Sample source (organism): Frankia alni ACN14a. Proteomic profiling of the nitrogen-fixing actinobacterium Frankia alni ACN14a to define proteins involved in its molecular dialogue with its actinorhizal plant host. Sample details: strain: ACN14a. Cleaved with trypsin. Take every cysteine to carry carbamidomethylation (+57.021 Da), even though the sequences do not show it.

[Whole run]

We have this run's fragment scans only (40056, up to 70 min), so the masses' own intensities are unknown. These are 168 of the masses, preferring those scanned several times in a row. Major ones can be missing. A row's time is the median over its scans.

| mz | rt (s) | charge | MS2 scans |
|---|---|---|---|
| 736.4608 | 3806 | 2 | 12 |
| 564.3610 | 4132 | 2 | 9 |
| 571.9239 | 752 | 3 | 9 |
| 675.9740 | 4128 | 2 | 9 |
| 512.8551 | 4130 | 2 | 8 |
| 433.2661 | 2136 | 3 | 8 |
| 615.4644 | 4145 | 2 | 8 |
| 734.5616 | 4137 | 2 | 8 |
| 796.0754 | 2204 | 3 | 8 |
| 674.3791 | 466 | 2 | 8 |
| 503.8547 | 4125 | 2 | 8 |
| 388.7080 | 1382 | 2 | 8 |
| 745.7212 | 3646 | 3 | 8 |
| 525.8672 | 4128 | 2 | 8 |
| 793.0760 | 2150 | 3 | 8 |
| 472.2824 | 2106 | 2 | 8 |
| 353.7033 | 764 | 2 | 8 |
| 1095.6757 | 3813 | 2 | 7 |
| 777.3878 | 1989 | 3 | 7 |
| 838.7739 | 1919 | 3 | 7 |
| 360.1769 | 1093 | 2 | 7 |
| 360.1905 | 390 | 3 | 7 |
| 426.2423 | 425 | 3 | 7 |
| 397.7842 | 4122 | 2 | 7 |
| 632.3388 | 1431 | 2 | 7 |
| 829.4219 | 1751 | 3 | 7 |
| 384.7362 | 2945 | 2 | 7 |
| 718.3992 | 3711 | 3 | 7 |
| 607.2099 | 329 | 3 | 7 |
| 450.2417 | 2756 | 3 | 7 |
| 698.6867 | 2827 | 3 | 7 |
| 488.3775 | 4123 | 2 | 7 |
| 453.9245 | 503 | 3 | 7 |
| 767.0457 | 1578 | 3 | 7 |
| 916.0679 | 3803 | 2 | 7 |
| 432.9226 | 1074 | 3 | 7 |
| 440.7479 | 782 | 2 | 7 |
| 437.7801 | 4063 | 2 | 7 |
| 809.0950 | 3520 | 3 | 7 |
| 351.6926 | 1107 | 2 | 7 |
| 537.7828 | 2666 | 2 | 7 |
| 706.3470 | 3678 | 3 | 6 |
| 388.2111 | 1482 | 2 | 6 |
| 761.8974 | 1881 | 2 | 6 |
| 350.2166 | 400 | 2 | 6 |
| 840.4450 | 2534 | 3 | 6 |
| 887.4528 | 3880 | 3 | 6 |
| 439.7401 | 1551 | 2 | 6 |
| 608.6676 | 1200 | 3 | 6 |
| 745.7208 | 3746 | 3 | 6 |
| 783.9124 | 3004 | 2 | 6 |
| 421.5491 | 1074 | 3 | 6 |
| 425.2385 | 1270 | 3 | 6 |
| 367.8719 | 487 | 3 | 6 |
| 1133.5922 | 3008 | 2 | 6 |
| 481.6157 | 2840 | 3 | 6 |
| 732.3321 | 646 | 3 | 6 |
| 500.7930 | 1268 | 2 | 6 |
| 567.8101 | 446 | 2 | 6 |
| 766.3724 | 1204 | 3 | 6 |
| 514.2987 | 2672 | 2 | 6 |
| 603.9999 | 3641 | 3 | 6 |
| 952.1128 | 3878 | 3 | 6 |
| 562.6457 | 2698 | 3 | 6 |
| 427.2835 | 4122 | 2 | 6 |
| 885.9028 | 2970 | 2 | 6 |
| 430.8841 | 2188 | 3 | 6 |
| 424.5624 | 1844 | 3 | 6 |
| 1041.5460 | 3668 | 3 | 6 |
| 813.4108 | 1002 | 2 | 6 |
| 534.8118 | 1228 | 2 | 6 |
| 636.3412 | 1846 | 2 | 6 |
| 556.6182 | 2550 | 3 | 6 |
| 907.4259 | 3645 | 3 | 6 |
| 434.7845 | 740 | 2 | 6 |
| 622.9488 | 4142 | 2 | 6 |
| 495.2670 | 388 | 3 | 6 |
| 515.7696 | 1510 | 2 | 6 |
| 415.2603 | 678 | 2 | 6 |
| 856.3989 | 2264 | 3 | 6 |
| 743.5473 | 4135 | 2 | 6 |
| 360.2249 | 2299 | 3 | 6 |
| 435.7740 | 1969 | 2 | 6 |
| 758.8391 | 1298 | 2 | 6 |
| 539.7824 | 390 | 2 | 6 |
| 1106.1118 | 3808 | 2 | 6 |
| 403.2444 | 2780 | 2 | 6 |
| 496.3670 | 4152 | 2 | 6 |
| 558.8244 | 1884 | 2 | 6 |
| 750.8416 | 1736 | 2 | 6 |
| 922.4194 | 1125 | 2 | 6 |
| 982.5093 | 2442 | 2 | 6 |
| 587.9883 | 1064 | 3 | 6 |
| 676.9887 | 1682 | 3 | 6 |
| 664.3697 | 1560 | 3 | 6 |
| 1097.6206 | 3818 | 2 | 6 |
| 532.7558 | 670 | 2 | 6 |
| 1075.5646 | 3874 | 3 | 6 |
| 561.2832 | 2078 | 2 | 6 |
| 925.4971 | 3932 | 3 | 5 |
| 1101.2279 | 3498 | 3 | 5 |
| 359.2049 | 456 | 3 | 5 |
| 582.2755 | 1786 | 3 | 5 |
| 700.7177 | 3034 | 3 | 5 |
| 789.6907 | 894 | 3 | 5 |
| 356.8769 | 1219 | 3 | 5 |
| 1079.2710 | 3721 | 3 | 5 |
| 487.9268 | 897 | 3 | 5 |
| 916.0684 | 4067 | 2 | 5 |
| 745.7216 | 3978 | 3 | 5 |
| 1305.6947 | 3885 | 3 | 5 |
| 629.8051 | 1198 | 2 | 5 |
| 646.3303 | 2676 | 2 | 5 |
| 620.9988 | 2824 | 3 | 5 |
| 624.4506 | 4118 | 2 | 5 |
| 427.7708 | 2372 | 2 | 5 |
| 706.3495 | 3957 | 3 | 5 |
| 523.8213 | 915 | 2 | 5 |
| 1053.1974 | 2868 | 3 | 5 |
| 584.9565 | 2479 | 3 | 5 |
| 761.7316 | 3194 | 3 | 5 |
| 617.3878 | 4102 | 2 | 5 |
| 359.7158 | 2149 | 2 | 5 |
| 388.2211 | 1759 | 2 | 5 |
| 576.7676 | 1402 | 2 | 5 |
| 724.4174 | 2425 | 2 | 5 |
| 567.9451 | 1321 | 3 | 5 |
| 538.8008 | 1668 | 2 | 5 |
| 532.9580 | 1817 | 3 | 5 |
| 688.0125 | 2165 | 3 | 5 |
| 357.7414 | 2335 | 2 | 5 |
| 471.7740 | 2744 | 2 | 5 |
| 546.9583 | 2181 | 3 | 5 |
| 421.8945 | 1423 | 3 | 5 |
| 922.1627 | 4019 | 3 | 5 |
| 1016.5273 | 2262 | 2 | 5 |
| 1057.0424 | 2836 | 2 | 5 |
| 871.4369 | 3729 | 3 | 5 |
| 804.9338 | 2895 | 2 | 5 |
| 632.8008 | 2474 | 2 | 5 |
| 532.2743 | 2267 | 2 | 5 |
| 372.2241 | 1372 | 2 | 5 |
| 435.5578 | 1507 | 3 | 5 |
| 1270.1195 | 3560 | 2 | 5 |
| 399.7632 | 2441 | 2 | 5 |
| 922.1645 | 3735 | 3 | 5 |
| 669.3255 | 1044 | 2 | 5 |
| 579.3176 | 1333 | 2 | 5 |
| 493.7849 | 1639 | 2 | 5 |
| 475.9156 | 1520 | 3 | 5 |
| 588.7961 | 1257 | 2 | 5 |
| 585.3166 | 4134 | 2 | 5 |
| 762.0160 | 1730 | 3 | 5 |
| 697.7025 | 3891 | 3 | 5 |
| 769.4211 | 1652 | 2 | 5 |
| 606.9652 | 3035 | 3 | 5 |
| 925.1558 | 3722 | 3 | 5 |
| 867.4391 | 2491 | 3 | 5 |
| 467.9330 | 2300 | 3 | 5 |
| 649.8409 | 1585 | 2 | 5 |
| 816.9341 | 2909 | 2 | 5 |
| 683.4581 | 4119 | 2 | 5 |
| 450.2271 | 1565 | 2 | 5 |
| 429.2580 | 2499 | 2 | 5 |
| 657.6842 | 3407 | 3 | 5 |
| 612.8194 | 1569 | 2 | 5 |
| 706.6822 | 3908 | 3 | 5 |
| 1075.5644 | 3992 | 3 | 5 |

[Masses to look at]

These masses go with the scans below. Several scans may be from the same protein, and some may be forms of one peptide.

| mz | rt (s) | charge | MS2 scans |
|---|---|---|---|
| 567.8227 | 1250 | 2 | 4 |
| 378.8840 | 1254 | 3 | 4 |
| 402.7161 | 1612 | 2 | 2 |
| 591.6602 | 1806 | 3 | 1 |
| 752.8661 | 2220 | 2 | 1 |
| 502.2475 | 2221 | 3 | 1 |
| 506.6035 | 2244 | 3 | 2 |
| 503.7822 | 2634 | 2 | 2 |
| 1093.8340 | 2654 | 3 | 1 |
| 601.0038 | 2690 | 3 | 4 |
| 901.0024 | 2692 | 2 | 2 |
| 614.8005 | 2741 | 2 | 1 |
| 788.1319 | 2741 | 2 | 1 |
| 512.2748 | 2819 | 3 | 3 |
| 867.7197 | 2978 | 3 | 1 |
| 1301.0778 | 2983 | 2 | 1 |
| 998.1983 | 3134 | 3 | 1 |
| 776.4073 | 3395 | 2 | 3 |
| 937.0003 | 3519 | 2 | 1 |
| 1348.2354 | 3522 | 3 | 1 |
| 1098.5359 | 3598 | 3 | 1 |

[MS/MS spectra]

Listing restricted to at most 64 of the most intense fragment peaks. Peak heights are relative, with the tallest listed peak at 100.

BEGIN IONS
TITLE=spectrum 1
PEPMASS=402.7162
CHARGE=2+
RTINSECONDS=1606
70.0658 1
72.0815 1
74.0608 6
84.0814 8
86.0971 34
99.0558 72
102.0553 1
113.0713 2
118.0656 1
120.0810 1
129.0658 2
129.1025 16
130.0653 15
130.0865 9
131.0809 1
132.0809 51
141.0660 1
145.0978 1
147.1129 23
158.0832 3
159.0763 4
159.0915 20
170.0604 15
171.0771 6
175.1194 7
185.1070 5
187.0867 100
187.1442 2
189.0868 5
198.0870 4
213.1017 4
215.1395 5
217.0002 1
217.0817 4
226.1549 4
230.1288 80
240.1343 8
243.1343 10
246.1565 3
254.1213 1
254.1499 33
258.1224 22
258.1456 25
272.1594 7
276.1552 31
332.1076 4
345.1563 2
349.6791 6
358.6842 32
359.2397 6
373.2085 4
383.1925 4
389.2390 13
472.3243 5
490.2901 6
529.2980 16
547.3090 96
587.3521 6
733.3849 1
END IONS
Peptide: AWGTIEK (confident)
Peaks accounted for:
- y1 +K, 147.1129
- y2 +E, 276.1552
- y3 +I, 389.2390
- y4 +T, 490.2901
- y5 +G, 547.3090
- y6 +W, 733.3849
- b2 +AW, 258.1224
- y1-H2O, 129.1025
- y1-NH3, 130.0865
- y2-H2O, 258.1456
- y5-H2O, 529.2980
- y6-NH3²⁺, 358.6842
- a2, 230.1288
- internal GT-CO, 131.0809
- internal GT-H2O, 141.0660
- internal GT, 159.0763
- internal TI-CO, 187.1442
- internal TI, 215.1395
- internal IE, 243.1343
- internal GTI-H2O, 254.1499
- internal GTI, 272.1594
- internal WGT, 345.1563
- imm. T, 74.0608
- imm. K-NH3, 84.0814
- imm. L/I, 86.0971
- imm. E, 102.0553
- imm. W, 159.0915

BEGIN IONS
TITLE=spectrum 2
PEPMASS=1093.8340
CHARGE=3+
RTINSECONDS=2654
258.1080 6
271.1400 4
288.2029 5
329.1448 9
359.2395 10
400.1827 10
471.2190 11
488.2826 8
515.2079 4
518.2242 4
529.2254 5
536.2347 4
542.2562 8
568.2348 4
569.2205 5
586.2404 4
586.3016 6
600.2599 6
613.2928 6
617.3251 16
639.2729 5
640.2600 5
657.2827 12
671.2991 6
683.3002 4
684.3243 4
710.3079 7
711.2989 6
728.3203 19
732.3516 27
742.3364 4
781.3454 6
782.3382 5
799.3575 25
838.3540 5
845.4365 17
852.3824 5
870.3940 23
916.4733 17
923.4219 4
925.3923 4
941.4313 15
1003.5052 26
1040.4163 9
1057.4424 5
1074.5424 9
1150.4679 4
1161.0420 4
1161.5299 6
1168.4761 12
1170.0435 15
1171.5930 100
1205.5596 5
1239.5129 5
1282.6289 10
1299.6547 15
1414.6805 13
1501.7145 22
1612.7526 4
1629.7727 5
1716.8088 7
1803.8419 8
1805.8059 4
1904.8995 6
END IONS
Peptide: AAQEADAAAAAPSSYTSSQSDQPASAIDEEALR (confident)
Peaks accounted for:
- y2 +LR, 288.2029
- y3 +A, 359.2395
- y4 +E, 488.2826
- y5 +E, 617.3251
- y6 +D, 732.3516
- y7 +I, 845.4365
- y8 +A, 916.4733
- y9 +S, 1003.5052
- y10 +A, 1074.5424
- y11 +P, 1171.5930
- y11²⁺, 586.3016
- y12 +Q, 1299.6547
- y13 +D, 1414.6805
- y14 +S, 1501.7145
- y15 +Q, 1629.7727
- y16 +S, 1716.8088
- y17 +S, 1803.8419
- y22²⁺, 1170.0435
- y23²⁺ +A, 1205.5596
- b3 +AAQ, 271.1400
- b4 +E, 400.1827
- b5 +A, 471.2190
- b6 +D, 586.2404
- b7 +A, 657.2827
- b8 +A, 728.3203
- b9 +A, 799.3575
- b10 +A, 870.3940
- b11 +A, 941.4313
- y12-NH3, 1282.6289
- y15-NH3, 1612.7526
- y22-NH3²⁺, 1161.5299
- b6-H2O, 568.2348
- b6-NH3, 569.2205
- b7-H2O, 639.2729
- b7-NH3, 640.2600
- b8-H2O, 710.3079
- b8-NH3, 711.2989
- b9-H2O, 781.3454
- b9-NH3, 782.3382
- b10-H2O, 852.3824
- b11-H2O, 923.4219
- internal QE, 258.1080
- internal AQE, 329.1448
- internal PSSYT, 536.2347

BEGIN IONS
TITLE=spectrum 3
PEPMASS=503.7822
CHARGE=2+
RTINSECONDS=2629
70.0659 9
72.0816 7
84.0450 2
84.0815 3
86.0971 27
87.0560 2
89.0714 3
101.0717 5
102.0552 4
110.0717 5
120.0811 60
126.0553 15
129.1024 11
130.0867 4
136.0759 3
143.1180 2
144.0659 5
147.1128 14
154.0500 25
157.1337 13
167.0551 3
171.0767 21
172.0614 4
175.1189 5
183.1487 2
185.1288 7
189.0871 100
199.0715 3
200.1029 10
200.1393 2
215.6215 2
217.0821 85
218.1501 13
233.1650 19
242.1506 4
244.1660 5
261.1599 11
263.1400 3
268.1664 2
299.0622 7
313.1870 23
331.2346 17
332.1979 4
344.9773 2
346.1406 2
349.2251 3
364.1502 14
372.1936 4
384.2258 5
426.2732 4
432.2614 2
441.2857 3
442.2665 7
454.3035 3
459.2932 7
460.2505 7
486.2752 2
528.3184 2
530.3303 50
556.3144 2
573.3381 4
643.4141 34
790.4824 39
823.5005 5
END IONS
Peptide: SEFLAQLAK (confident)
Peaks accounted for:
- y1 +K, 147.1128
- y2 +A, 218.1501
- y3 +L, 331.2346
- y4 +Q, 459.2932
- y5 +A, 530.3303
- y6 +L, 643.4141
- y7 +F, 790.4824
- b2 +SE, 217.0821
- b3 +F, 364.1502
- y1-H2O, 129.1024
- y1-NH3, 130.0867
- y2-H2O, 200.1393
- y4-H2O, 441.2857
- y4-NH3, 442.2665
- b2-H2O, 199.0715
- b3-H2O, 346.1406
- a2, 189.0871
- internal LA-CO, 157.1337
- internal LA, 185.1288
- internal AQ, 200.1029
- internal FL-CO, 233.1650
- internal QL, 242.1506
- internal FL, 261.1599
- internal LAQ, 313.1870
- internal FLA, 332.1979
- internal AQLA, 384.2258
- internal LAQL, 426.2732
- imm. E-H2O, 84.0450
- imm. K-NH3, 84.0815
- imm. L/I, 86.0971
- imm. Q, 101.0717
- imm. E, 102.0552
- imm. F, 120.0811

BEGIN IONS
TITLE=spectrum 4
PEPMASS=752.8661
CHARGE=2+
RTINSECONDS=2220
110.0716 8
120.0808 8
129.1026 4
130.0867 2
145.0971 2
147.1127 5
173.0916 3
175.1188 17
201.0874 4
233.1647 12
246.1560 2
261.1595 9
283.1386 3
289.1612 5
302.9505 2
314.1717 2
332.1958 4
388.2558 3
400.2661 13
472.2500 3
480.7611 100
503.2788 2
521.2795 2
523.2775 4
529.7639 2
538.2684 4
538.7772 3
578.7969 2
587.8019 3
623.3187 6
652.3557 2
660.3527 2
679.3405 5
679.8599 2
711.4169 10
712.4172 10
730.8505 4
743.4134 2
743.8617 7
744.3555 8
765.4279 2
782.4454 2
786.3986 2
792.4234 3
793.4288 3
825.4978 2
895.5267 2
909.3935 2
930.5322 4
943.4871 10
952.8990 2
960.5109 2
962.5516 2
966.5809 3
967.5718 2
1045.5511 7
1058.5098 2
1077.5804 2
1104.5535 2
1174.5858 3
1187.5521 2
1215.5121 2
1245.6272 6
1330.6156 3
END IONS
Peptide: ATQEDPWRQFAR (confident)
Peaks accounted for:
- y1 +R, 175.1188
- y2 +A, 246.1560
- y4 +QF, 521.2795
- y7 +PWR, 960.5109
- y7²⁺, 480.7611
- y8²⁺ +D, 538.2684
- b2 +AT, 173.0916
- b11, 1330.6156
- y5-NH3, 660.3527
- y7-NH3, 943.4871
- y7-NH3²⁺, 472.2500
- y8-NH3, 1058.5098
- y8-NH3²⁺, 529.7639
- y9-NH3, 1187.5521
- b3-H2O, 283.1386
- a2, 145.0971
- prec-H2O²⁺, 743.8617
- prec-NH3²⁺, 744.3555
- internal PWRQFA, 786.3986
- imm. F, 120.0808

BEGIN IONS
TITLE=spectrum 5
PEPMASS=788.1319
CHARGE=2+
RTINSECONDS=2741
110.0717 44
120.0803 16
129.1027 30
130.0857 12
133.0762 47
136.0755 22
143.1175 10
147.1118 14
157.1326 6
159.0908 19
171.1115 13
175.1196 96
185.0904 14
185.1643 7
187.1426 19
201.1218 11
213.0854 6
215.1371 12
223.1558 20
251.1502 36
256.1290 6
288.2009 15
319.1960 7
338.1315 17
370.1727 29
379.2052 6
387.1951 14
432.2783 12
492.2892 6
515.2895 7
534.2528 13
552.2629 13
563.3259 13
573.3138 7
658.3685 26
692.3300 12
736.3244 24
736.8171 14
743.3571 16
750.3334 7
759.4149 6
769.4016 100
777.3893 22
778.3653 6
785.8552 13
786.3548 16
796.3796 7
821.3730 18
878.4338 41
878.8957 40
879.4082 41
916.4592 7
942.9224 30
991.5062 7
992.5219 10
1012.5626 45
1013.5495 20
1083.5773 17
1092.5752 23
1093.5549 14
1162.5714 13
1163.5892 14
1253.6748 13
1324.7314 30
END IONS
Peptide: no reliable match

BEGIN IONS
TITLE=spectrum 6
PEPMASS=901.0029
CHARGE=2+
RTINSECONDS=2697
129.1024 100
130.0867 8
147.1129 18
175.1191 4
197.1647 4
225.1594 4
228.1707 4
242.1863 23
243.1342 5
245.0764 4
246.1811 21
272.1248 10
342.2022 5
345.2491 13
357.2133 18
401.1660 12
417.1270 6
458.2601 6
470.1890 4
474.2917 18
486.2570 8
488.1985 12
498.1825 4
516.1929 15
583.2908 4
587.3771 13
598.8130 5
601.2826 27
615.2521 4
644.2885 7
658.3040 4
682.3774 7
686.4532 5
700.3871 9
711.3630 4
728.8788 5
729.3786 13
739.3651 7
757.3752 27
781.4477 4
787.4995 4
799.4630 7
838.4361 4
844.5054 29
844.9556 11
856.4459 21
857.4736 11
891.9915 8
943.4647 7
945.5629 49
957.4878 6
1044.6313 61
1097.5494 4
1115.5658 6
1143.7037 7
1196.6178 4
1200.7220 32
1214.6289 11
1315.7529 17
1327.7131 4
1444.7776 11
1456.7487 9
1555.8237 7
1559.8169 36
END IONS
Peptide: LKDEDGVVTGTVIEVVK (confident)
Peaks accounted for:
- y1 +K, 147.1129
- y2 +V, 246.1811
- y3 +V, 345.2491
- y4 +E, 474.2917
- y5 +I, 587.3771
- y6 +V, 686.4532
- y7 +T, 787.4995
- y8 +G, 844.5054
- y9 +T, 945.5629
- y10 +V, 1044.6313
- y11 +V, 1143.7037
- y12 +G, 1200.7220
- y13 +D, 1315.7529
- y14 +E, 1444.7776
- y15 +D, 1559.8169
- b2 +LK, 242.1863
- b3 +D, 357.2133
- b4 +E, 486.2570
- b5 +D, 601.2826
- b6 +G, 658.3040
- b7 +V, 757.3752
- b8 +V, 856.4459
- b9 +T, 957.4878
- b11 +GT, 1115.5658
- b12 +V, 1214.6289
- b13 +I, 1327.7131
- b14 +E, 1456.7487
- b14²⁺, 728.8788
- b15 +V, 1555.8237
- y1-H2O, 129.1024
- y1-NH3, 130.0867
- y2-H2O, 228.1707
- b2-NH3, 225.1594
- b7-H2O, 739.3651
- b8-H2O, 838.4361
- b11-H2O, 1097.5494
- b12-H2O, 1196.6178
- b12-H2O²⁺, 598.8130
- a4, 458.2601
- a7, 729.3786
- prec-H2O²⁺, 891.9915
- internal IE, 243.1342
- internal DE, 245.0764
- internal DGV, 272.1248
- internal VIE, 342.2022
- internal EDGV, 401.1660
- internal DEDG, 417.1270
- internal KDED, 488.1985

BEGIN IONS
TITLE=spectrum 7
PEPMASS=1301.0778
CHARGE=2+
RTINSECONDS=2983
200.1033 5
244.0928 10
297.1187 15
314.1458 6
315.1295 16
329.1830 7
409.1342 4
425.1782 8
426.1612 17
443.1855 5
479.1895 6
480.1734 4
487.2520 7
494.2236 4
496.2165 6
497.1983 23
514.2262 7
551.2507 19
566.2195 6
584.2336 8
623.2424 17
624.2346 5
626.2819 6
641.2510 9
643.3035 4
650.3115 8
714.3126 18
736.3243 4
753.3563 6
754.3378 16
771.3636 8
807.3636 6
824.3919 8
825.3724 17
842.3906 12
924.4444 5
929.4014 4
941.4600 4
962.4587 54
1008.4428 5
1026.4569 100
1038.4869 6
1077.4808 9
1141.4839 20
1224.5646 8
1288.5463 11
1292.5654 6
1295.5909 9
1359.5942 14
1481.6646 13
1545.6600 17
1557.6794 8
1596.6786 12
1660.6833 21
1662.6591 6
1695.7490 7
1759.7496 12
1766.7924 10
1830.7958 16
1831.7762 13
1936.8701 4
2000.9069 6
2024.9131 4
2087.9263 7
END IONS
Peptide: QANEASGLAVDGEAFDPSQYGM(ox)EAK (confident)
Peaks accounted for:
- y4, 494.2236
- y5 +G, 551.2507
- y6 +Y, 714.3126
- y8 +SQ, 929.4014
- y9 +P, 1026.4569
- y10 +D, 1141.4839
- y11 +F, 1288.5463
- y12 +A, 1359.5942
- y14 +GE, 1545.6600
- y15 +D, 1660.6833
- y17 +AV, 1830.7958
- y19 +GL, 2000.9069
- y20 +S, 2087.9263
- b2 +QA, 200.1033
- b3 +N, 314.1458
- b4 +E, 443.1855
- b5 +A, 514.2262
- b8 +SGL, 771.3636
- b9 +A, 842.3906
- b10 +V, 941.4600
- b18, 1759.7496
- y3-H2O, 329.1830
- y5-CH4SO, 487.2520
- y6-CH4SO, 650.3115
- y9-CH4SO, 962.4587
- y9-H2O, 1008.4428
- y10-CH4SO, 1077.4808
- y14-CH4SO, 1481.6646
- y15-CH4SO, 1596.6786
- y16-CH4SO, 1695.7490
- y17-CH4SO, 1766.7924
- b3-NH3, 297.1187
- b4-H2O, 425.1782
- b4-NH3, 426.1612
- b5-H2O, 496.2165
- b5-NH3, 497.1983
- b6-NH3, 584.2336
- b7-NH3, 641.2510
- b8-H2O, 753.3563
- b8-NH3, 754.3378
- b9-H2O, 824.3919
- b9-NH3, 825.3724
- b10-NH3, 924.4444
- b11-H2O, 1038.4869
- b13-H2O, 1224.5646
- b14-H2O, 1295.5909
- b16-H2O, 1557.6794
- prec-NH3²⁺, 1292.5654
- internal NE, 244.0928
- internal ANE, 315.1295

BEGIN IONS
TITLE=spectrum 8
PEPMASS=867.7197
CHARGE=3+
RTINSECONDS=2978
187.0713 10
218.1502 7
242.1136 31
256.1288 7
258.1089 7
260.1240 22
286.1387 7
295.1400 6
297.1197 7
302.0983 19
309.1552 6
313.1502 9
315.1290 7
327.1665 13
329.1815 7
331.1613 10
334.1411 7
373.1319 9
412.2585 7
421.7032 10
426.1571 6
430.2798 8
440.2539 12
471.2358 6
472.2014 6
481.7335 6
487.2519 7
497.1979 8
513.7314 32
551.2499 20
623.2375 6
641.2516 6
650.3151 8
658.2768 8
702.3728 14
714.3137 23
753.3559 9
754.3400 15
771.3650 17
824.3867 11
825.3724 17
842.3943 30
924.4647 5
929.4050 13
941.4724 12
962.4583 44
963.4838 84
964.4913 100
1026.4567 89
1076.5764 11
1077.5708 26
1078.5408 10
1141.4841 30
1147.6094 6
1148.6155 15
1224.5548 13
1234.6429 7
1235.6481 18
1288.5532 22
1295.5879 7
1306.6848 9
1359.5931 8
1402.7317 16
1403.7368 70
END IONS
Same neutral mass as scan 7, in a different charge state and at about the same time. The peaks in common include that scan's b10, y5, y6, y8, y9, y10, y11 and y12.
Peptide: QANEASGLAVDGEAFDPSQYGM(ox)EAK (confident)
Peaks accounted for:
- y2 +AK, 218.1502
- y5 +GM(ox)E, 551.2499
- y6 +Y, 714.3137
- y8 +SQ, 929.4050
- y9 +P, 1026.4567
- y9²⁺, 513.7314
- y10 +D, 1141.4841
- y11 +F, 1288.5532
- y12 +A, 1359.5931
- b7, 658.2768
- b8 +L, 771.3650
- b9 +A, 842.3943
- b10 +V, 941.4724
- y3-H2O, 329.1815
- y5-CH4SO, 487.2519
- y6-CH4SO, 650.3151
- y9-CH4SO, 962.4583
- y9-CH4SO²⁺, 481.7335
- b3-NH3, 297.1197
- b5-NH3, 497.1979
- b7-NH3, 641.2516
- b8-H2O, 753.3559
- b8-NH3, 754.3400
- b9-H2O, 824.3867
- b9-NH3, 825.3724
- b13-H2O, 1224.5548
- b14-H2O, 1295.5879
- internal GEA, 258.1089
- internal AVD, 286.1387
- internal PSQ-H2O, 295.1400
- internal DGE, 302.0983
- internal PSQ, 313.1502
- internal ANE, 315.1290
- internal AFD, 334.1411
Likely interfering peptide: STAAPASALPSYADALAR [z=2] - b3 260.1240, b4 331.1613, y4 430.2798, y10 1076.5764, y11 1147.6094, y12 1234.6429, y14 1402.7317

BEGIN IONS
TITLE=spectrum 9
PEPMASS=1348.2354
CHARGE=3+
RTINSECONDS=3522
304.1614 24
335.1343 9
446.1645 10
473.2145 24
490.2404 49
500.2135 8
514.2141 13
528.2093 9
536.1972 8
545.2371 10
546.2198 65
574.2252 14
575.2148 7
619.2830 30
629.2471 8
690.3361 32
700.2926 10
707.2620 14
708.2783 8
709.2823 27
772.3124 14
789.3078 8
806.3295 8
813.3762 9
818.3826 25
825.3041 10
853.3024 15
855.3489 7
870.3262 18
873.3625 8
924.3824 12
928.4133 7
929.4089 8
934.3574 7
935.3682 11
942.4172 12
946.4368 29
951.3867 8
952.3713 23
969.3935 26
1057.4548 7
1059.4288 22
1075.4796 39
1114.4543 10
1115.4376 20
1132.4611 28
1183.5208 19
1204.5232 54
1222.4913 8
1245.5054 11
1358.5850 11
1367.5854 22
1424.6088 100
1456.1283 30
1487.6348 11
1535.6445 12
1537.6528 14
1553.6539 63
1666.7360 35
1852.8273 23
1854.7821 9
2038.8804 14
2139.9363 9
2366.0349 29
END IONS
Peptide: YDEQGNYVYPEGFDPETGEWLEGYEEQQAEWER (confident)
Peaks accounted for:
- y2 +ER, 304.1614
- y3 +W, 490.2404
- y4 +E, 619.2830
- y6 +QA, 818.3826
- y7 +Q, 946.4368
- y8 +E, 1075.4796
- y9 +E, 1204.5232
- y10 +Y, 1367.5854
- y11 +G, 1424.6088
- y12 +E, 1553.6539
- y13 +L, 1666.7360
- y14 +W, 1852.8273
- y16 +GE, 2038.8804
- y17 +T, 2139.9363
- y19 +PE, 2366.0349
- y19²⁺, 1183.5208
- y24²⁺, 1456.1283
- y25²⁺ +Y, 1537.6528
- b4, 536.1972
- b6 +GN, 707.2620
- b7 +Y, 870.3262
- b8 +V, 969.3935
- b9 +Y, 1132.4611
- y3-NH3, 473.2145
- y7-NH3, 929.4089
- y12-H2O, 1535.6445
- b5-H2O, 575.2148
- b7-NH3, 853.3024
- b8-H2O, 951.3867
- b8-NH3, 952.3713
- b9-H2O, 1114.4543
- b9-NH3, 1115.4376
- internal GNY, 335.1343
- internal PETGE, 514.2141
- internal PEGFD, 546.2198
- internal PETGEW, 700.2926

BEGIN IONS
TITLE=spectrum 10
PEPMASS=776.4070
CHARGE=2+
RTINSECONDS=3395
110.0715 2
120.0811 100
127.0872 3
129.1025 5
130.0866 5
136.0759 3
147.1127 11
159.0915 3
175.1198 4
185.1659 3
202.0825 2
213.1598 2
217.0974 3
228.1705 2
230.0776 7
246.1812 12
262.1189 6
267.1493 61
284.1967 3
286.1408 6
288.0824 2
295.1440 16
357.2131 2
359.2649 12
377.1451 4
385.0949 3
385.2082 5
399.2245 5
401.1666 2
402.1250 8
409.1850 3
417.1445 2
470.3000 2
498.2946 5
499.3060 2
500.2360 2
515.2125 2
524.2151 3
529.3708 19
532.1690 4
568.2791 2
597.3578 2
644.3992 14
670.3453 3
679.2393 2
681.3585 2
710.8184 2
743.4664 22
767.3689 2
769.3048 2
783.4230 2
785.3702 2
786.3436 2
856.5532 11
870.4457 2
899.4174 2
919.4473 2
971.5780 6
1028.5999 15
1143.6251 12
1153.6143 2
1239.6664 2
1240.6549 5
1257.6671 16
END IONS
Peptide: FFNDGDIVDGIIVK (confident)
Peaks accounted for:
- y1 +K, 147.1127
- y2 +V, 246.1812
- y3 +I, 359.2649
- y5 +GI, 529.3708
- y6 +D, 644.3992
- y7 +V, 743.4664
- y8 +I, 856.5532
- y9 +D, 971.5780
- y10 +G, 1028.5999
- y11 +D, 1143.6251
- y12 +N, 1257.6671
- b2 +FF, 295.1440
- b3 +N, 409.1850
- b4 +D, 524.2151
- y1-H2O, 129.1025
- y1-NH3, 130.0866
- y2-H2O, 228.1705
- y12-H2O, 1239.6664
- b6-NH3, 679.2393
- a2, 267.1493
- internal IV-CO, 185.1659
- internal ND-CO, 202.0825
- internal IV, 213.1598
- internal ND, 230.0776
- internal FN, 262.1189
- internal GII, 284.1967
- internal GDI, 286.1408
- internal DGD, 288.0824
- internal FND, 377.1451
- internal GDIV, 385.2082
- internal DGII, 399.2245
- internal DGDI, 401.1666
- internal NDGD, 402.1250
- imm. F, 120.0811

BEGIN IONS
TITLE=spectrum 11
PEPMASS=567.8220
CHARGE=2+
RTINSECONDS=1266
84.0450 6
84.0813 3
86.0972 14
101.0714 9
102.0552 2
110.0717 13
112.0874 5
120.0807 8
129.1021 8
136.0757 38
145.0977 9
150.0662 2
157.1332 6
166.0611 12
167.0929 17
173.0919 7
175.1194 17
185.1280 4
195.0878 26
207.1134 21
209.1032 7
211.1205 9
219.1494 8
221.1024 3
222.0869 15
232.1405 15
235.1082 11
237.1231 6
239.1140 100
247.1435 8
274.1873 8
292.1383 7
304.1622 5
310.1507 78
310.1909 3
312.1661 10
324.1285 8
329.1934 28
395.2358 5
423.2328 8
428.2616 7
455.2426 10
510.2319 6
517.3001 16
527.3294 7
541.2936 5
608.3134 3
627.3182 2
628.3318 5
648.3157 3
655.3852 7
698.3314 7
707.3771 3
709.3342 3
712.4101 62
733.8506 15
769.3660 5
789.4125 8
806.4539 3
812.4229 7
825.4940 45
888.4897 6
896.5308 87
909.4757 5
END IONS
Peptide: THAIGQVVPGR (confident)
Peaks accounted for:
- y1 +R, 175.1194
- y2 +G, 232.1405
- y3 +P, 329.1934
- y4 +V, 428.2616
- y5 +V, 527.3294
- y6 +Q, 655.3852
- y7 +G, 712.4101
- y8 +I, 825.4940
- y9 +A, 896.5308
- y10²⁺ +H, 517.3001
- b2 +TH, 239.1140
- b3 +A, 310.1507
- b4 +I, 423.2328
- b6 +GQ, 608.3134
- b7 +V, 707.3771
- b8 +V, 806.4539
- y3-NH3, 312.1661
- b2-H2O, 221.1024
- b3-H2O, 292.1383
- a2, 211.1205
- internal AI-CO, 157.1332
- internal AI, 185.1280
- internal HA, 209.1032
- imm. Q-NH3, 84.0450
- imm. L/I, 86.0972
- imm. Q, 101.0714
- imm. H, 110.0717
- imm. R-NH3, 112.0874

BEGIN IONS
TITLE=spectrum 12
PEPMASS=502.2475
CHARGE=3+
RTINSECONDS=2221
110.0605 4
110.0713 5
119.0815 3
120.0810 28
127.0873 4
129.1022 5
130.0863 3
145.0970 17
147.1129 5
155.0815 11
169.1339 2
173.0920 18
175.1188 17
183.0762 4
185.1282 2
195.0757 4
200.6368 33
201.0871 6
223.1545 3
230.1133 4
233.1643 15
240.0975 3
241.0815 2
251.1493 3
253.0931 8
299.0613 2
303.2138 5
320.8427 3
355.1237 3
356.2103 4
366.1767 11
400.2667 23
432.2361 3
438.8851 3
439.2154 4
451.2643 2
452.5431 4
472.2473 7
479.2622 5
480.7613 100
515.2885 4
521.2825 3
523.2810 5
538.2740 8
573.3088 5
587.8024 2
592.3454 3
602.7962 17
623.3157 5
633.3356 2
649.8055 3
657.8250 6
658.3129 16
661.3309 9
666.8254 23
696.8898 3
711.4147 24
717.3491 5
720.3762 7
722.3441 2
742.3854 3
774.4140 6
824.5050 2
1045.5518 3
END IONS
The same neutral mass as scan 4, in a different charge state and at about the same time. Shared peaks include scan 4's b2, y1, y4, y7²⁺ and y8²⁺.
Peptide: ATQEDPWRQFAR (confident)
Peaks accounted for:
- y1 +R, 175.1188
- y4 +QFA, 521.2825
- y6²⁺ +WR, 432.2361
- y7²⁺ +P, 480.7613
- y8²⁺ +D, 538.2740
- y9²⁺ +E, 602.7962
- y10²⁺ +Q, 666.8254
- y11²⁺ +T, 717.3491
- b2 +AT, 173.0920
- y7-NH3²⁺, 472.2473
- y10-H2O²⁺, 657.8250
- y10-NH3²⁺, 658.3129
- b2-H2O, 155.0815
- a2, 145.0970
- internal TQ, 230.1133
- imm. F, 120.0810

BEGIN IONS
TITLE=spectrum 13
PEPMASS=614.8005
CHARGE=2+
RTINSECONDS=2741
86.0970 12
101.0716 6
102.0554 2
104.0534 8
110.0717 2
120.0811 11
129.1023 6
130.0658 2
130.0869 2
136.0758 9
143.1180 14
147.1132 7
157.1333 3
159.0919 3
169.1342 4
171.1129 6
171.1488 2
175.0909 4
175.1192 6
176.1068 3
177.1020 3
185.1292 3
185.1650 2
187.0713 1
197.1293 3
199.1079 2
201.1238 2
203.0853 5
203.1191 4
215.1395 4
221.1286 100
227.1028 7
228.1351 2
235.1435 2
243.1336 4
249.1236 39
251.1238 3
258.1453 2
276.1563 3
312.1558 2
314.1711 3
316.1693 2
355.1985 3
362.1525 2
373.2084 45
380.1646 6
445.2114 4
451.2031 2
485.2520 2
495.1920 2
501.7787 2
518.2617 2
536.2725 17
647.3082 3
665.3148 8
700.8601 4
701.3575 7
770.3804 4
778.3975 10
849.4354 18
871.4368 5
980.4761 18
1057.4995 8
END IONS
Peptide: TFMAIEYPEK (confident)
Peaks accounted for:
- y1 +K, 147.1132
- y2 +E, 276.1563
- y3 +P, 373.2084
- y4 +Y, 536.2725
- y5 +E, 665.3148
- y6 +I, 778.3975
- y7 +A, 849.4354
- y8 +M, 980.4761
- b2 +TF, 249.1236
- b3 +M, 380.1646
- b4 +A, 451.2031
- y1-H2O, 129.1023
- y1-NH3, 130.0869
- y2-H2O, 258.1453
- y3-H2O, 355.1985
- y4-H2O, 518.2617
- y5-H2O, 647.3082
- b3-H2O, 362.1525
- a2, 221.1286
- internal AI-CO, 157.1333
- internal MA-CO, 175.0909
- internal AI, 185.1292
- internal PE-CO, 199.1079
- internal MA, 203.0853
- internal IE-CO, 215.1395
- internal PE, 227.1028
- internal IE, 243.1336
- internal AIE, 314.1711
- internal MAI, 316.1693
- internal MAIE, 445.2114
- imm. L/I, 86.0970
- imm. E, 102.0554
- imm. M, 104.0534
- imm. F, 120.0811
- imm. Y, 136.0758
Likely interfering peptide: AVGETGLDYFR [z=2] - b2 171.1129, y1 175.1192, b3 228.1351, y3 485.2520, y6 770.3804, y7 871.4368, y9 1057.4995

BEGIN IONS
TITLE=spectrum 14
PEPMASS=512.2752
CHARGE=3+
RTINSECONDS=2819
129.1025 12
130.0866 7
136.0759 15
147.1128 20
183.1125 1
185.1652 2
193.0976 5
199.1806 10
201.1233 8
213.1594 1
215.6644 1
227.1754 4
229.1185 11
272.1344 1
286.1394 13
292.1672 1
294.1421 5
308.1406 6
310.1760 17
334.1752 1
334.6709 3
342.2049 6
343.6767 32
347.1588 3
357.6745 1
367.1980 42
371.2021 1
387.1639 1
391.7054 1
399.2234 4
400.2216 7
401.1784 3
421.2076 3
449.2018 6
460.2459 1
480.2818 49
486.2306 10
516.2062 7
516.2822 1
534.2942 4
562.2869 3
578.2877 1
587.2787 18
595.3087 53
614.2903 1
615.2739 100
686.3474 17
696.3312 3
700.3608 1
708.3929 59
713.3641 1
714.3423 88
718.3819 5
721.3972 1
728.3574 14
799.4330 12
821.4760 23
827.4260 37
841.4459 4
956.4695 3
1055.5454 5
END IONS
Peptide: VDRDEVLLDIGYK (confident)
Peaks accounted for:
- y1 +K, 147.1128
- y2 +Y, 310.1760
- y3 +G, 367.1980
- y4 +I, 480.2818
- y5 +D, 595.3087
- y6 +L, 708.3929
- y7 +L, 821.4760
- y12²⁺, 718.3819
- b3 +VDR, 371.2021
- b4 +D, 486.2306
- b5 +E, 615.2739
- b5²⁺, 308.1406
- b6 +V, 714.3423
- b6²⁺, 357.6745
- b7 +L, 827.4260
- b9 +LD, 1055.5454
- y1-H2O, 129.1025
- y1-NH3, 130.0866
- y2-H2O, 292.1672
- y5-NH3, 578.2877
- b6-H2O, 696.3312
- b12-NH3²⁺, 686.3474
- a5, 587.2787
- a7, 799.4330
- internal VL-CO, 185.1652
- internal LL-CO, 199.1806
- internal EV-CO, 201.1233
- internal VL, 213.1594
- internal LL, 227.1754
- internal EV, 229.1185
- internal DR, 272.1344
- internal DIG, 286.1394
- internal IGY, 334.1752
- internal EVL, 342.2049
- internal DRD, 387.1639
- internal LDIG, 399.2234
- internal RDE, 401.1784
- internal DIGY, 449.2018
- internal DRDE, 516.2062
- imm. Y, 136.0759

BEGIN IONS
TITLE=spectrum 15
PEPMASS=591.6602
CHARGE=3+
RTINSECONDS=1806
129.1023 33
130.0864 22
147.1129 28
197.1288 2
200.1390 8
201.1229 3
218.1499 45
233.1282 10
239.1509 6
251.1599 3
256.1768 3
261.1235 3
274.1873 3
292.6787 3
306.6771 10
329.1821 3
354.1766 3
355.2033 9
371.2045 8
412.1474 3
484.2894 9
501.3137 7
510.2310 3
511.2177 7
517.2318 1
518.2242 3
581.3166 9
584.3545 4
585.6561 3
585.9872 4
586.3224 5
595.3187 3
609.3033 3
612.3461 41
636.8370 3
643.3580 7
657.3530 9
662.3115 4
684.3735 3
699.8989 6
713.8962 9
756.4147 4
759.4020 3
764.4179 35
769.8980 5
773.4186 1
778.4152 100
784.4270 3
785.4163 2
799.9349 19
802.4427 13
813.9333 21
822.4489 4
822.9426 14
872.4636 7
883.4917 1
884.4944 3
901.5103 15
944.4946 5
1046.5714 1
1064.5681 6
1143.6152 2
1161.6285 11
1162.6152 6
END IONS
Peptide: VRDLQPYVGRELEAK (confident)
Peaks accounted for:
- y1 +K, 147.1129
- y2 +A, 218.1499
- y7, 802.4427
- y8 +V, 901.5103
- y9 +Y, 1064.5681
- y10 +P, 1161.6285
- y10²⁺, 581.3166
- y13²⁺ +DLQ, 759.4020
- b2 +VR, 256.1768
- b3 +D, 371.2045
- b4 +L, 484.2894
- b5 +Q, 612.3461
- b5²⁺, 306.6771
- b6²⁺ +P, 355.2033
- b7 +Y, 872.4636
- b11²⁺, 657.3530
- b12²⁺ +L, 713.8962
- b13²⁺ +E, 778.4152
- b14²⁺ +A, 813.9333
- y1-H2O, 129.1023
- y1-NH3, 130.0864
- y2-H2O, 200.1390
- y2-NH3, 201.1229
- y3-H2O, 329.1821
- y7-H2O, 784.4270
- y7-NH3, 785.4163
- y8-H2O, 883.4917
- y9-H2O, 1046.5714
- y10-H2O, 1143.6152
- y11-NH3²⁺, 636.8370
- b2-NH3, 239.1509
- b3-NH3, 354.1766
- b5-NH3, 595.3187
- b13-NH3²⁺, 769.8980
- a5, 584.3545
- prec-H2O³⁺, 585.6561
- prec-NH3³⁺, 585.9872
- internal PY-CO, 233.1282
- internal PY, 261.1235
- prec-NH3³⁺+i, 586.3224

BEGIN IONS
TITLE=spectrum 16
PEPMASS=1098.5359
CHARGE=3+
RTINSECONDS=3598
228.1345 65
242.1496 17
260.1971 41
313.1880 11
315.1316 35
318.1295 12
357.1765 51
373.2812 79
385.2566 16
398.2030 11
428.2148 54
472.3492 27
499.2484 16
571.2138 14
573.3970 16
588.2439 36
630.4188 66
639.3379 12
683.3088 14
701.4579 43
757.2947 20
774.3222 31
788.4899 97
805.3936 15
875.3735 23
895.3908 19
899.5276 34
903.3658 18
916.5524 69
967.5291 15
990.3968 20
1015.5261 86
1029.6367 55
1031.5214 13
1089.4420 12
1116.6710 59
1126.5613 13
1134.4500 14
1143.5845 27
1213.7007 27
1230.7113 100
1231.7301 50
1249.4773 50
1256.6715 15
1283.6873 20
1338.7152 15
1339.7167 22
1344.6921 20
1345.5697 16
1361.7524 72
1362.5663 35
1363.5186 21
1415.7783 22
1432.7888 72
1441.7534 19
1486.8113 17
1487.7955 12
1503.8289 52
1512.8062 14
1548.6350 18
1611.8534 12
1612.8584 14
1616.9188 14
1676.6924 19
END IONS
Peptide: NLEACWTDGSDIGEQLAAMNSLQSAGTVLIK at M+1 (confident)
Peaks accounted for:
- y2 +IK, 260.1971
- y3 +L, 373.2812
- y4 +V, 472.3492
- y5 +T, 573.3970
- y6 +G, 630.4188
- y7 +A, 701.4579
- y8 +S, 788.4899
- y9 +Q, 916.5524
- y10 +L, 1029.6367
- y11 +S, 1116.6710
- y12 +N, 1230.7113
- y13 +M, 1361.7524
- y14 +A, 1432.7888
- y15 +A, 1503.8289
- y16 +L, 1616.9188
- b2 +NL, 228.1345
- b3 +E, 357.1765
- b4 +A, 428.2148
- b5 +C, 588.2439
- b6 +W, 774.3222
- b7 +T, 875.3735
- b8 +D, 990.3968
- b10 +GS, 1134.4500
- b11 +D, 1249.4773
- b12 +I, 1362.5663
- b14 +GE, 1548.6350
- b15 +Q, 1676.6924
- y9-NH3, 899.5276
- y12-NH3, 1213.7007
- y14-NH3, 1415.7783
- y15-NH3, 1486.8113
- y23-NH3²⁺, 1143.5845
- b5-NH3, 571.2138
- b6-NH3, 757.2947
- internal QL, 242.1496
- internal QLA, 313.1880
- internal GEQ, 315.1316

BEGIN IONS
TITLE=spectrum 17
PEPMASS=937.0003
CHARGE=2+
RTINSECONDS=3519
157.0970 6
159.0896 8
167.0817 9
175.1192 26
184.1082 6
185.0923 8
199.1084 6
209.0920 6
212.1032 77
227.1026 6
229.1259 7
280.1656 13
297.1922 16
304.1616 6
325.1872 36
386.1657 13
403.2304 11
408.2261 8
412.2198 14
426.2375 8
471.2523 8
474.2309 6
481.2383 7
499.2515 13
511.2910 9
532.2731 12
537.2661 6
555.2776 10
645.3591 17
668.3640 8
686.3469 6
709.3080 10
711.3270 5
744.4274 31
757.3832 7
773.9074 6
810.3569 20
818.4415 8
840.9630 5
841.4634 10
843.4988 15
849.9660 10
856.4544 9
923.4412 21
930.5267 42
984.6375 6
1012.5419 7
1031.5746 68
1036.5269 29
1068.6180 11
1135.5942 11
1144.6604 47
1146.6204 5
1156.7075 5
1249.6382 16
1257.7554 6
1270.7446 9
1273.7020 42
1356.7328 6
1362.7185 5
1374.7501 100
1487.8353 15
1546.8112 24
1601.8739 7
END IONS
Peptide: unassigned

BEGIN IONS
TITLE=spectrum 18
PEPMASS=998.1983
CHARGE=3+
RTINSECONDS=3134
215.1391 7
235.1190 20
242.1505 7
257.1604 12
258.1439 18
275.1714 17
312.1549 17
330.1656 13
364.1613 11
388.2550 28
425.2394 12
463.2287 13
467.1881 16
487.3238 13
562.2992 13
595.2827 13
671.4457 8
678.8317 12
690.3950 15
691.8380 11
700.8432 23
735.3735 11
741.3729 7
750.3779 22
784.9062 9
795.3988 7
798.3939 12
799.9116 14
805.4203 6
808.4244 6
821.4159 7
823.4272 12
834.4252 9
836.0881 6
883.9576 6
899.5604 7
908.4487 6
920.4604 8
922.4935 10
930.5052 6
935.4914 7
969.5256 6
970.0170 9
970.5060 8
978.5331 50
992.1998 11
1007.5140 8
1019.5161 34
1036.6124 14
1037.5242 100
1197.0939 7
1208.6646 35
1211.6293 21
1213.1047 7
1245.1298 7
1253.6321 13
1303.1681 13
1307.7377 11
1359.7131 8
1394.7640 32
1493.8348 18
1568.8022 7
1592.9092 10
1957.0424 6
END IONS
Peptide: ELSIKHDVDPHEVVSVGDHVEALVLQK (confident)
Peaks accounted for:
- y2 +QK, 275.1714
- y3 +L, 388.2550
- y4 +V, 487.3238
- y6 +AL, 671.4457
- y8 +VE, 899.5604
- y9 +H, 1036.6124
- y11 +GD, 1208.6646
- y12 +V, 1307.7377
- y13 +S, 1394.7640
- y14 +V, 1493.8348
- y15 +V, 1592.9092
- y18²⁺ +PHE, 978.5331
- y22²⁺, 1211.6293
- b3 +ELS, 330.1656
- b7, 823.4272
- b8 +V, 922.4935
- b9 +D, 1037.5242
- b12²⁺ +PHE, 700.8432
- b13²⁺ +V, 750.3779
- b14²⁺ +V, 799.9116
- b22²⁺, 1197.0939
- b23²⁺ +L, 1253.6321
- b24²⁺ +V, 1303.1681
- b25²⁺ +L, 1359.7131
- y2-H2O, 257.1604
- y2-NH3, 258.1439
- y18-H2O²⁺, 969.5256
- y18-NH3²⁺, 970.0170
- b3-H2O, 312.1549
- b4-H2O, 425.2394
- b6-H2O, 690.3950
- b7-H2O, 805.4203
- b9-H2O, 1019.5161
- b12-H2O²⁺, 691.8380
- b13-H2O²⁺, 741.3729
- b15-H2O²⁺, 834.4252
- b16-H2O²⁺, 883.9576
- b23-NH3²⁺, 1245.1298
- a2, 215.1391
- prec-H2O³⁺, 992.1998
- internal PH, 235.1190
- internal LQ, 242.1505
- internal PHE, 364.1613
- internal PHEV, 463.2287
- internal HDVD, 467.1881
- internal PHEVV, 562.2992

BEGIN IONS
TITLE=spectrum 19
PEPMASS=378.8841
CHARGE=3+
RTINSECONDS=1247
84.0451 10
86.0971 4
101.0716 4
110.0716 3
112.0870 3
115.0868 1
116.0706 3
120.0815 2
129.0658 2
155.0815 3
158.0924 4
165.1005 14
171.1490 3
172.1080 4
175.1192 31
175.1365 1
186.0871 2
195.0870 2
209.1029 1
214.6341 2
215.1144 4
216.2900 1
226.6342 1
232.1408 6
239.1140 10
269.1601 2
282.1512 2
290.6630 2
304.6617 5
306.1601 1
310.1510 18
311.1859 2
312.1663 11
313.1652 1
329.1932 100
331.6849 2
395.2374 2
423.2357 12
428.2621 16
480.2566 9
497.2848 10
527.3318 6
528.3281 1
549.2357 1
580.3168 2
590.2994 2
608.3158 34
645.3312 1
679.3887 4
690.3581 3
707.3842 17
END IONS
Same neutral mass as scan 11, in a different charge state and at about the same time. Recurring here: scan 11's b4, b6, b7, y1, y2, y3, y4 and y5.
Peptide: THAIGQVVPGR (confident)
Peaks accounted for:
- y1 +R, 175.1192
- y2 +G, 232.1408
- y3 +P, 329.1932
- y3²⁺, 165.1005
- y4 +V, 428.2621
- y4²⁺, 214.6341
- y5 +V, 527.3318
- b2 +TH, 239.1140
- b3 +A, 310.1510
- b4 +I, 423.2357
- b5 +G, 480.2566
- b6 +Q, 608.3158
- b6²⁺, 304.6617
- b7 +V, 707.3842
- y1-NH3, 158.0924
- y2-NH3, 215.1144
- y3-NH3, 312.1663
- b6-H2O, 590.2994
- b7-NH3, 690.3581
- a4, 395.2374
- a6, 580.3168
- a7, 679.3887
- internal PG, 155.0815
- internal GQ, 186.0871
- internal HA, 209.1029
- imm. Q-NH3, 84.0451
- imm. L/I, 86.0971
- imm. Q, 101.0716
- imm. H, 110.0716
- imm. R-NH3, 112.0870

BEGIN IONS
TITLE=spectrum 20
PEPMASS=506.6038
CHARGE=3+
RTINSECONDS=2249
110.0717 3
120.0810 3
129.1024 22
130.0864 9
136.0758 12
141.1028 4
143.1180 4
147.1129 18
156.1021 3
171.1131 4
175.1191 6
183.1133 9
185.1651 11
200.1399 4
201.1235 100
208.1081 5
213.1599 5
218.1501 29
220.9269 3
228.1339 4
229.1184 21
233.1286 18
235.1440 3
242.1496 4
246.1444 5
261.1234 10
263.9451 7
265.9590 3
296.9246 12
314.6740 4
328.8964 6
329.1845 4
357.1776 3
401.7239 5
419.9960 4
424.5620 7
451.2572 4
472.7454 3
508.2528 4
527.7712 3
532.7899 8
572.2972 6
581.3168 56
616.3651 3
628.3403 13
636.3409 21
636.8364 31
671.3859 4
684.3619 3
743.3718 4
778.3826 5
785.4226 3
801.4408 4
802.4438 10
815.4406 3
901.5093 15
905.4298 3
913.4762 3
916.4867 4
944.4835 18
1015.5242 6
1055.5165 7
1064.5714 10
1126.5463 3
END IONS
Compared with scan 15, the neutral mass is about 255.17 Da lighter. The peaks in common include scan 15's y1, y2, y7, y8, y9 and y10²⁺. Shifted by that mass: that scan's b4 to 229.1184 (b2 here), b5 to 357.1776 (b3 here).
Peptide: DLQPYVGRELEAK (confident)
Peaks accounted for:
- y1 +K, 147.1129
- y2 +A, 218.1501
- y7, 802.4438
- y7²⁺, 401.7239
- y8 +V, 901.5093
- y8²⁺, 451.2572
- y9 +Y, 1064.5714
- y9²⁺, 532.7899
- y10²⁺ +P, 581.3168
- b2 +DL, 229.1184
- b3 +Q, 357.1776
- y1-H2O, 129.1024
- y1-NH3, 130.0864
- y2-H2O, 200.1399
- y5-NH3, 572.2972
- y7-NH3, 785.4226
- y11-H2O²⁺, 636.3409
- y11-NH3²⁺, 636.8364
- a2, 201.1235
- a3, 329.1845
- internal PY-CO, 233.1286
- internal LQ, 242.1496
- internal PY, 261.1234
- imm. Y, 136.0758

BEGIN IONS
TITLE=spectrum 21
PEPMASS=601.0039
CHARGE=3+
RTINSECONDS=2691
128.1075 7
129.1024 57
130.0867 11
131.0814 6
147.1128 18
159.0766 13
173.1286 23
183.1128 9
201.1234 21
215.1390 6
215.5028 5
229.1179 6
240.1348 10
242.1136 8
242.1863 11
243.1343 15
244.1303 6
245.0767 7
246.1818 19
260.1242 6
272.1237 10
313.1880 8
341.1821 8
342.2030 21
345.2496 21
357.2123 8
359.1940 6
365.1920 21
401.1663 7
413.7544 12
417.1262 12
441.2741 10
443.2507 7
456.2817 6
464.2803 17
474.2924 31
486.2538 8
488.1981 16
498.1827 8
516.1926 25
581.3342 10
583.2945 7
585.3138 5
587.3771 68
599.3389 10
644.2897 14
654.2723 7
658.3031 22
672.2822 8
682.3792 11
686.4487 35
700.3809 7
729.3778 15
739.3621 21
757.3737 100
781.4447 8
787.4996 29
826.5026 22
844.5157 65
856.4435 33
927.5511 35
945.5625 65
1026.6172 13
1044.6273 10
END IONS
Same neutral mass as scan 6, at another charge and at about the same time. Recurring here: that scan's y3, y4, y5, y6, y7, y8, y9 and y10.
Peptide: LKDEDGVVTGTVIEVVK (confident)
Peaks accounted for:
- y1 +K, 147.1128
- y2 +V, 246.1818
- y3 +V, 345.2496
- y3²⁺, 173.1286
- y4 +E, 474.2924
- y5 +I, 587.3771
- y6 +V, 686.4487
- y7 +T, 787.4996
- y8 +G, 844.5157
- y9 +T, 945.5625
- y10 +V, 1044.6273
- b2 +LK, 242.1863
- b3 +D, 357.2123
- b4 +E, 486.2538
- b6 +DG, 658.3031
- b7 +V, 757.3737
- b8 +V, 856.4435
- y1-H2O, 129.1024
- y1-NH3, 130.0867
- y4-H2O, 456.2817
- y8-H2O, 826.5026
- y8-H2O²⁺, 413.7544
- y9-H2O, 927.5511
- y9-H2O²⁺, 464.2803
- y10-H2O, 1026.6172
- b7-H2O, 739.3621
- a7, 729.3778
- internal TG-CO, 131.0814
- internal TG, 159.0766
- internal VT-H2O, 183.1128
- internal VT, 201.1234
- internal IE-CO, 215.1390
- internal EV, 229.1179
- internal TGT-H2O, 242.1136
- internal IE, 243.1343
- internal KD, 244.1303
- internal DE, 245.0767
- internal TGT, 260.1242
- internal DGV, 272.1237
- internal VIE, 342.2030
- internal VTGT, 359.1940
- internal EDGV, 401.1663
- internal DEDG, 417.1262
- internal VIEV, 441.2741
- internal TVIE, 443.2507
- internal KDED, 488.1981

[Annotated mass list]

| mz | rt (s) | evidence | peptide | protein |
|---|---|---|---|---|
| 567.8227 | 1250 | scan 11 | THAIGQVVPGR | rpsA |
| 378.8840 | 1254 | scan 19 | THAIGQVVPGR | rpsA |
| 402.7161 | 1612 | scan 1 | AWGTIEK | rpsA |
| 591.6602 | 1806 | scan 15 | VRDLQPYVGRELEAK | rpsA |
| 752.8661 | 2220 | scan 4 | ATQEDPWRQFAR | rpsA |
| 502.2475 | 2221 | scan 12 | ATQEDPWRQFAR | rpsA |
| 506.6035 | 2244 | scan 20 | DLQPYVGRELEAK | rpsA |
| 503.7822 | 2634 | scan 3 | SEFLAQLAK | rpsA |
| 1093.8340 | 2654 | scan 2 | AAQEADAAAAAPSSYTSSQSDQPASAIDEEALR | rpsA |
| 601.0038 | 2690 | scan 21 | LKDEDGVVTGTVIEVVK | rpsA |
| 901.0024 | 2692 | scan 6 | LKDEDGVVTGTVIEVVK | rpsA |
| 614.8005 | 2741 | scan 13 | TFMAIEYPEK | Membrane protein (Q0RHC0) |
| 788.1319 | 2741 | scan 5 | unknown | - |
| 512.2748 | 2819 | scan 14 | VDRDEVLLDIGYK | rpsA |
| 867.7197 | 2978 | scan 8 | QANEASGLAVDGEAFDPSQYGM(ox)EAK | rpsA |
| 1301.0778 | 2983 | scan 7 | QANEASGLAVDGEAFDPSQYGM(ox)EAK | rpsA |
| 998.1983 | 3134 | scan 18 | ELSIKHDVDPHEVVSVGDHVEALVLQK | rpsA |
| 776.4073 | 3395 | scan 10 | FFNDGDIVDGIIVK | rpsA |
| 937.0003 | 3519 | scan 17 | unknown | - |
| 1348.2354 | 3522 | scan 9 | YDEQGNYVYPEGFDPETGEWLEGYEEQQAEWER | rpsA |
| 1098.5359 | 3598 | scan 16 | NLEACWTDGSDIGEQLAAMNSLQSAGTVLIK at M+1 | Membrane protein (Q0RHC0) |

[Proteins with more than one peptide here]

- Scans 1, 2, 3, 4, 6, 7, 8, 9, 10, 11, 12, 14, 15, 18, 19, 20 and 21: 13 peptides of Small ribosomal subunit protein bS1 (rpsA, Q0RPU6). These scans cover residues 70-96, 105-131, 150-173, 196-210, 238-246, 316-338, 402-459 and 477-509 of its 518 residues.
- Scans 13 and 16: 2 peptides of Membrane protein (FRAAL4467, Q0RHC0). These scans cover residues 124-133 and 287-317 of its 327 residues.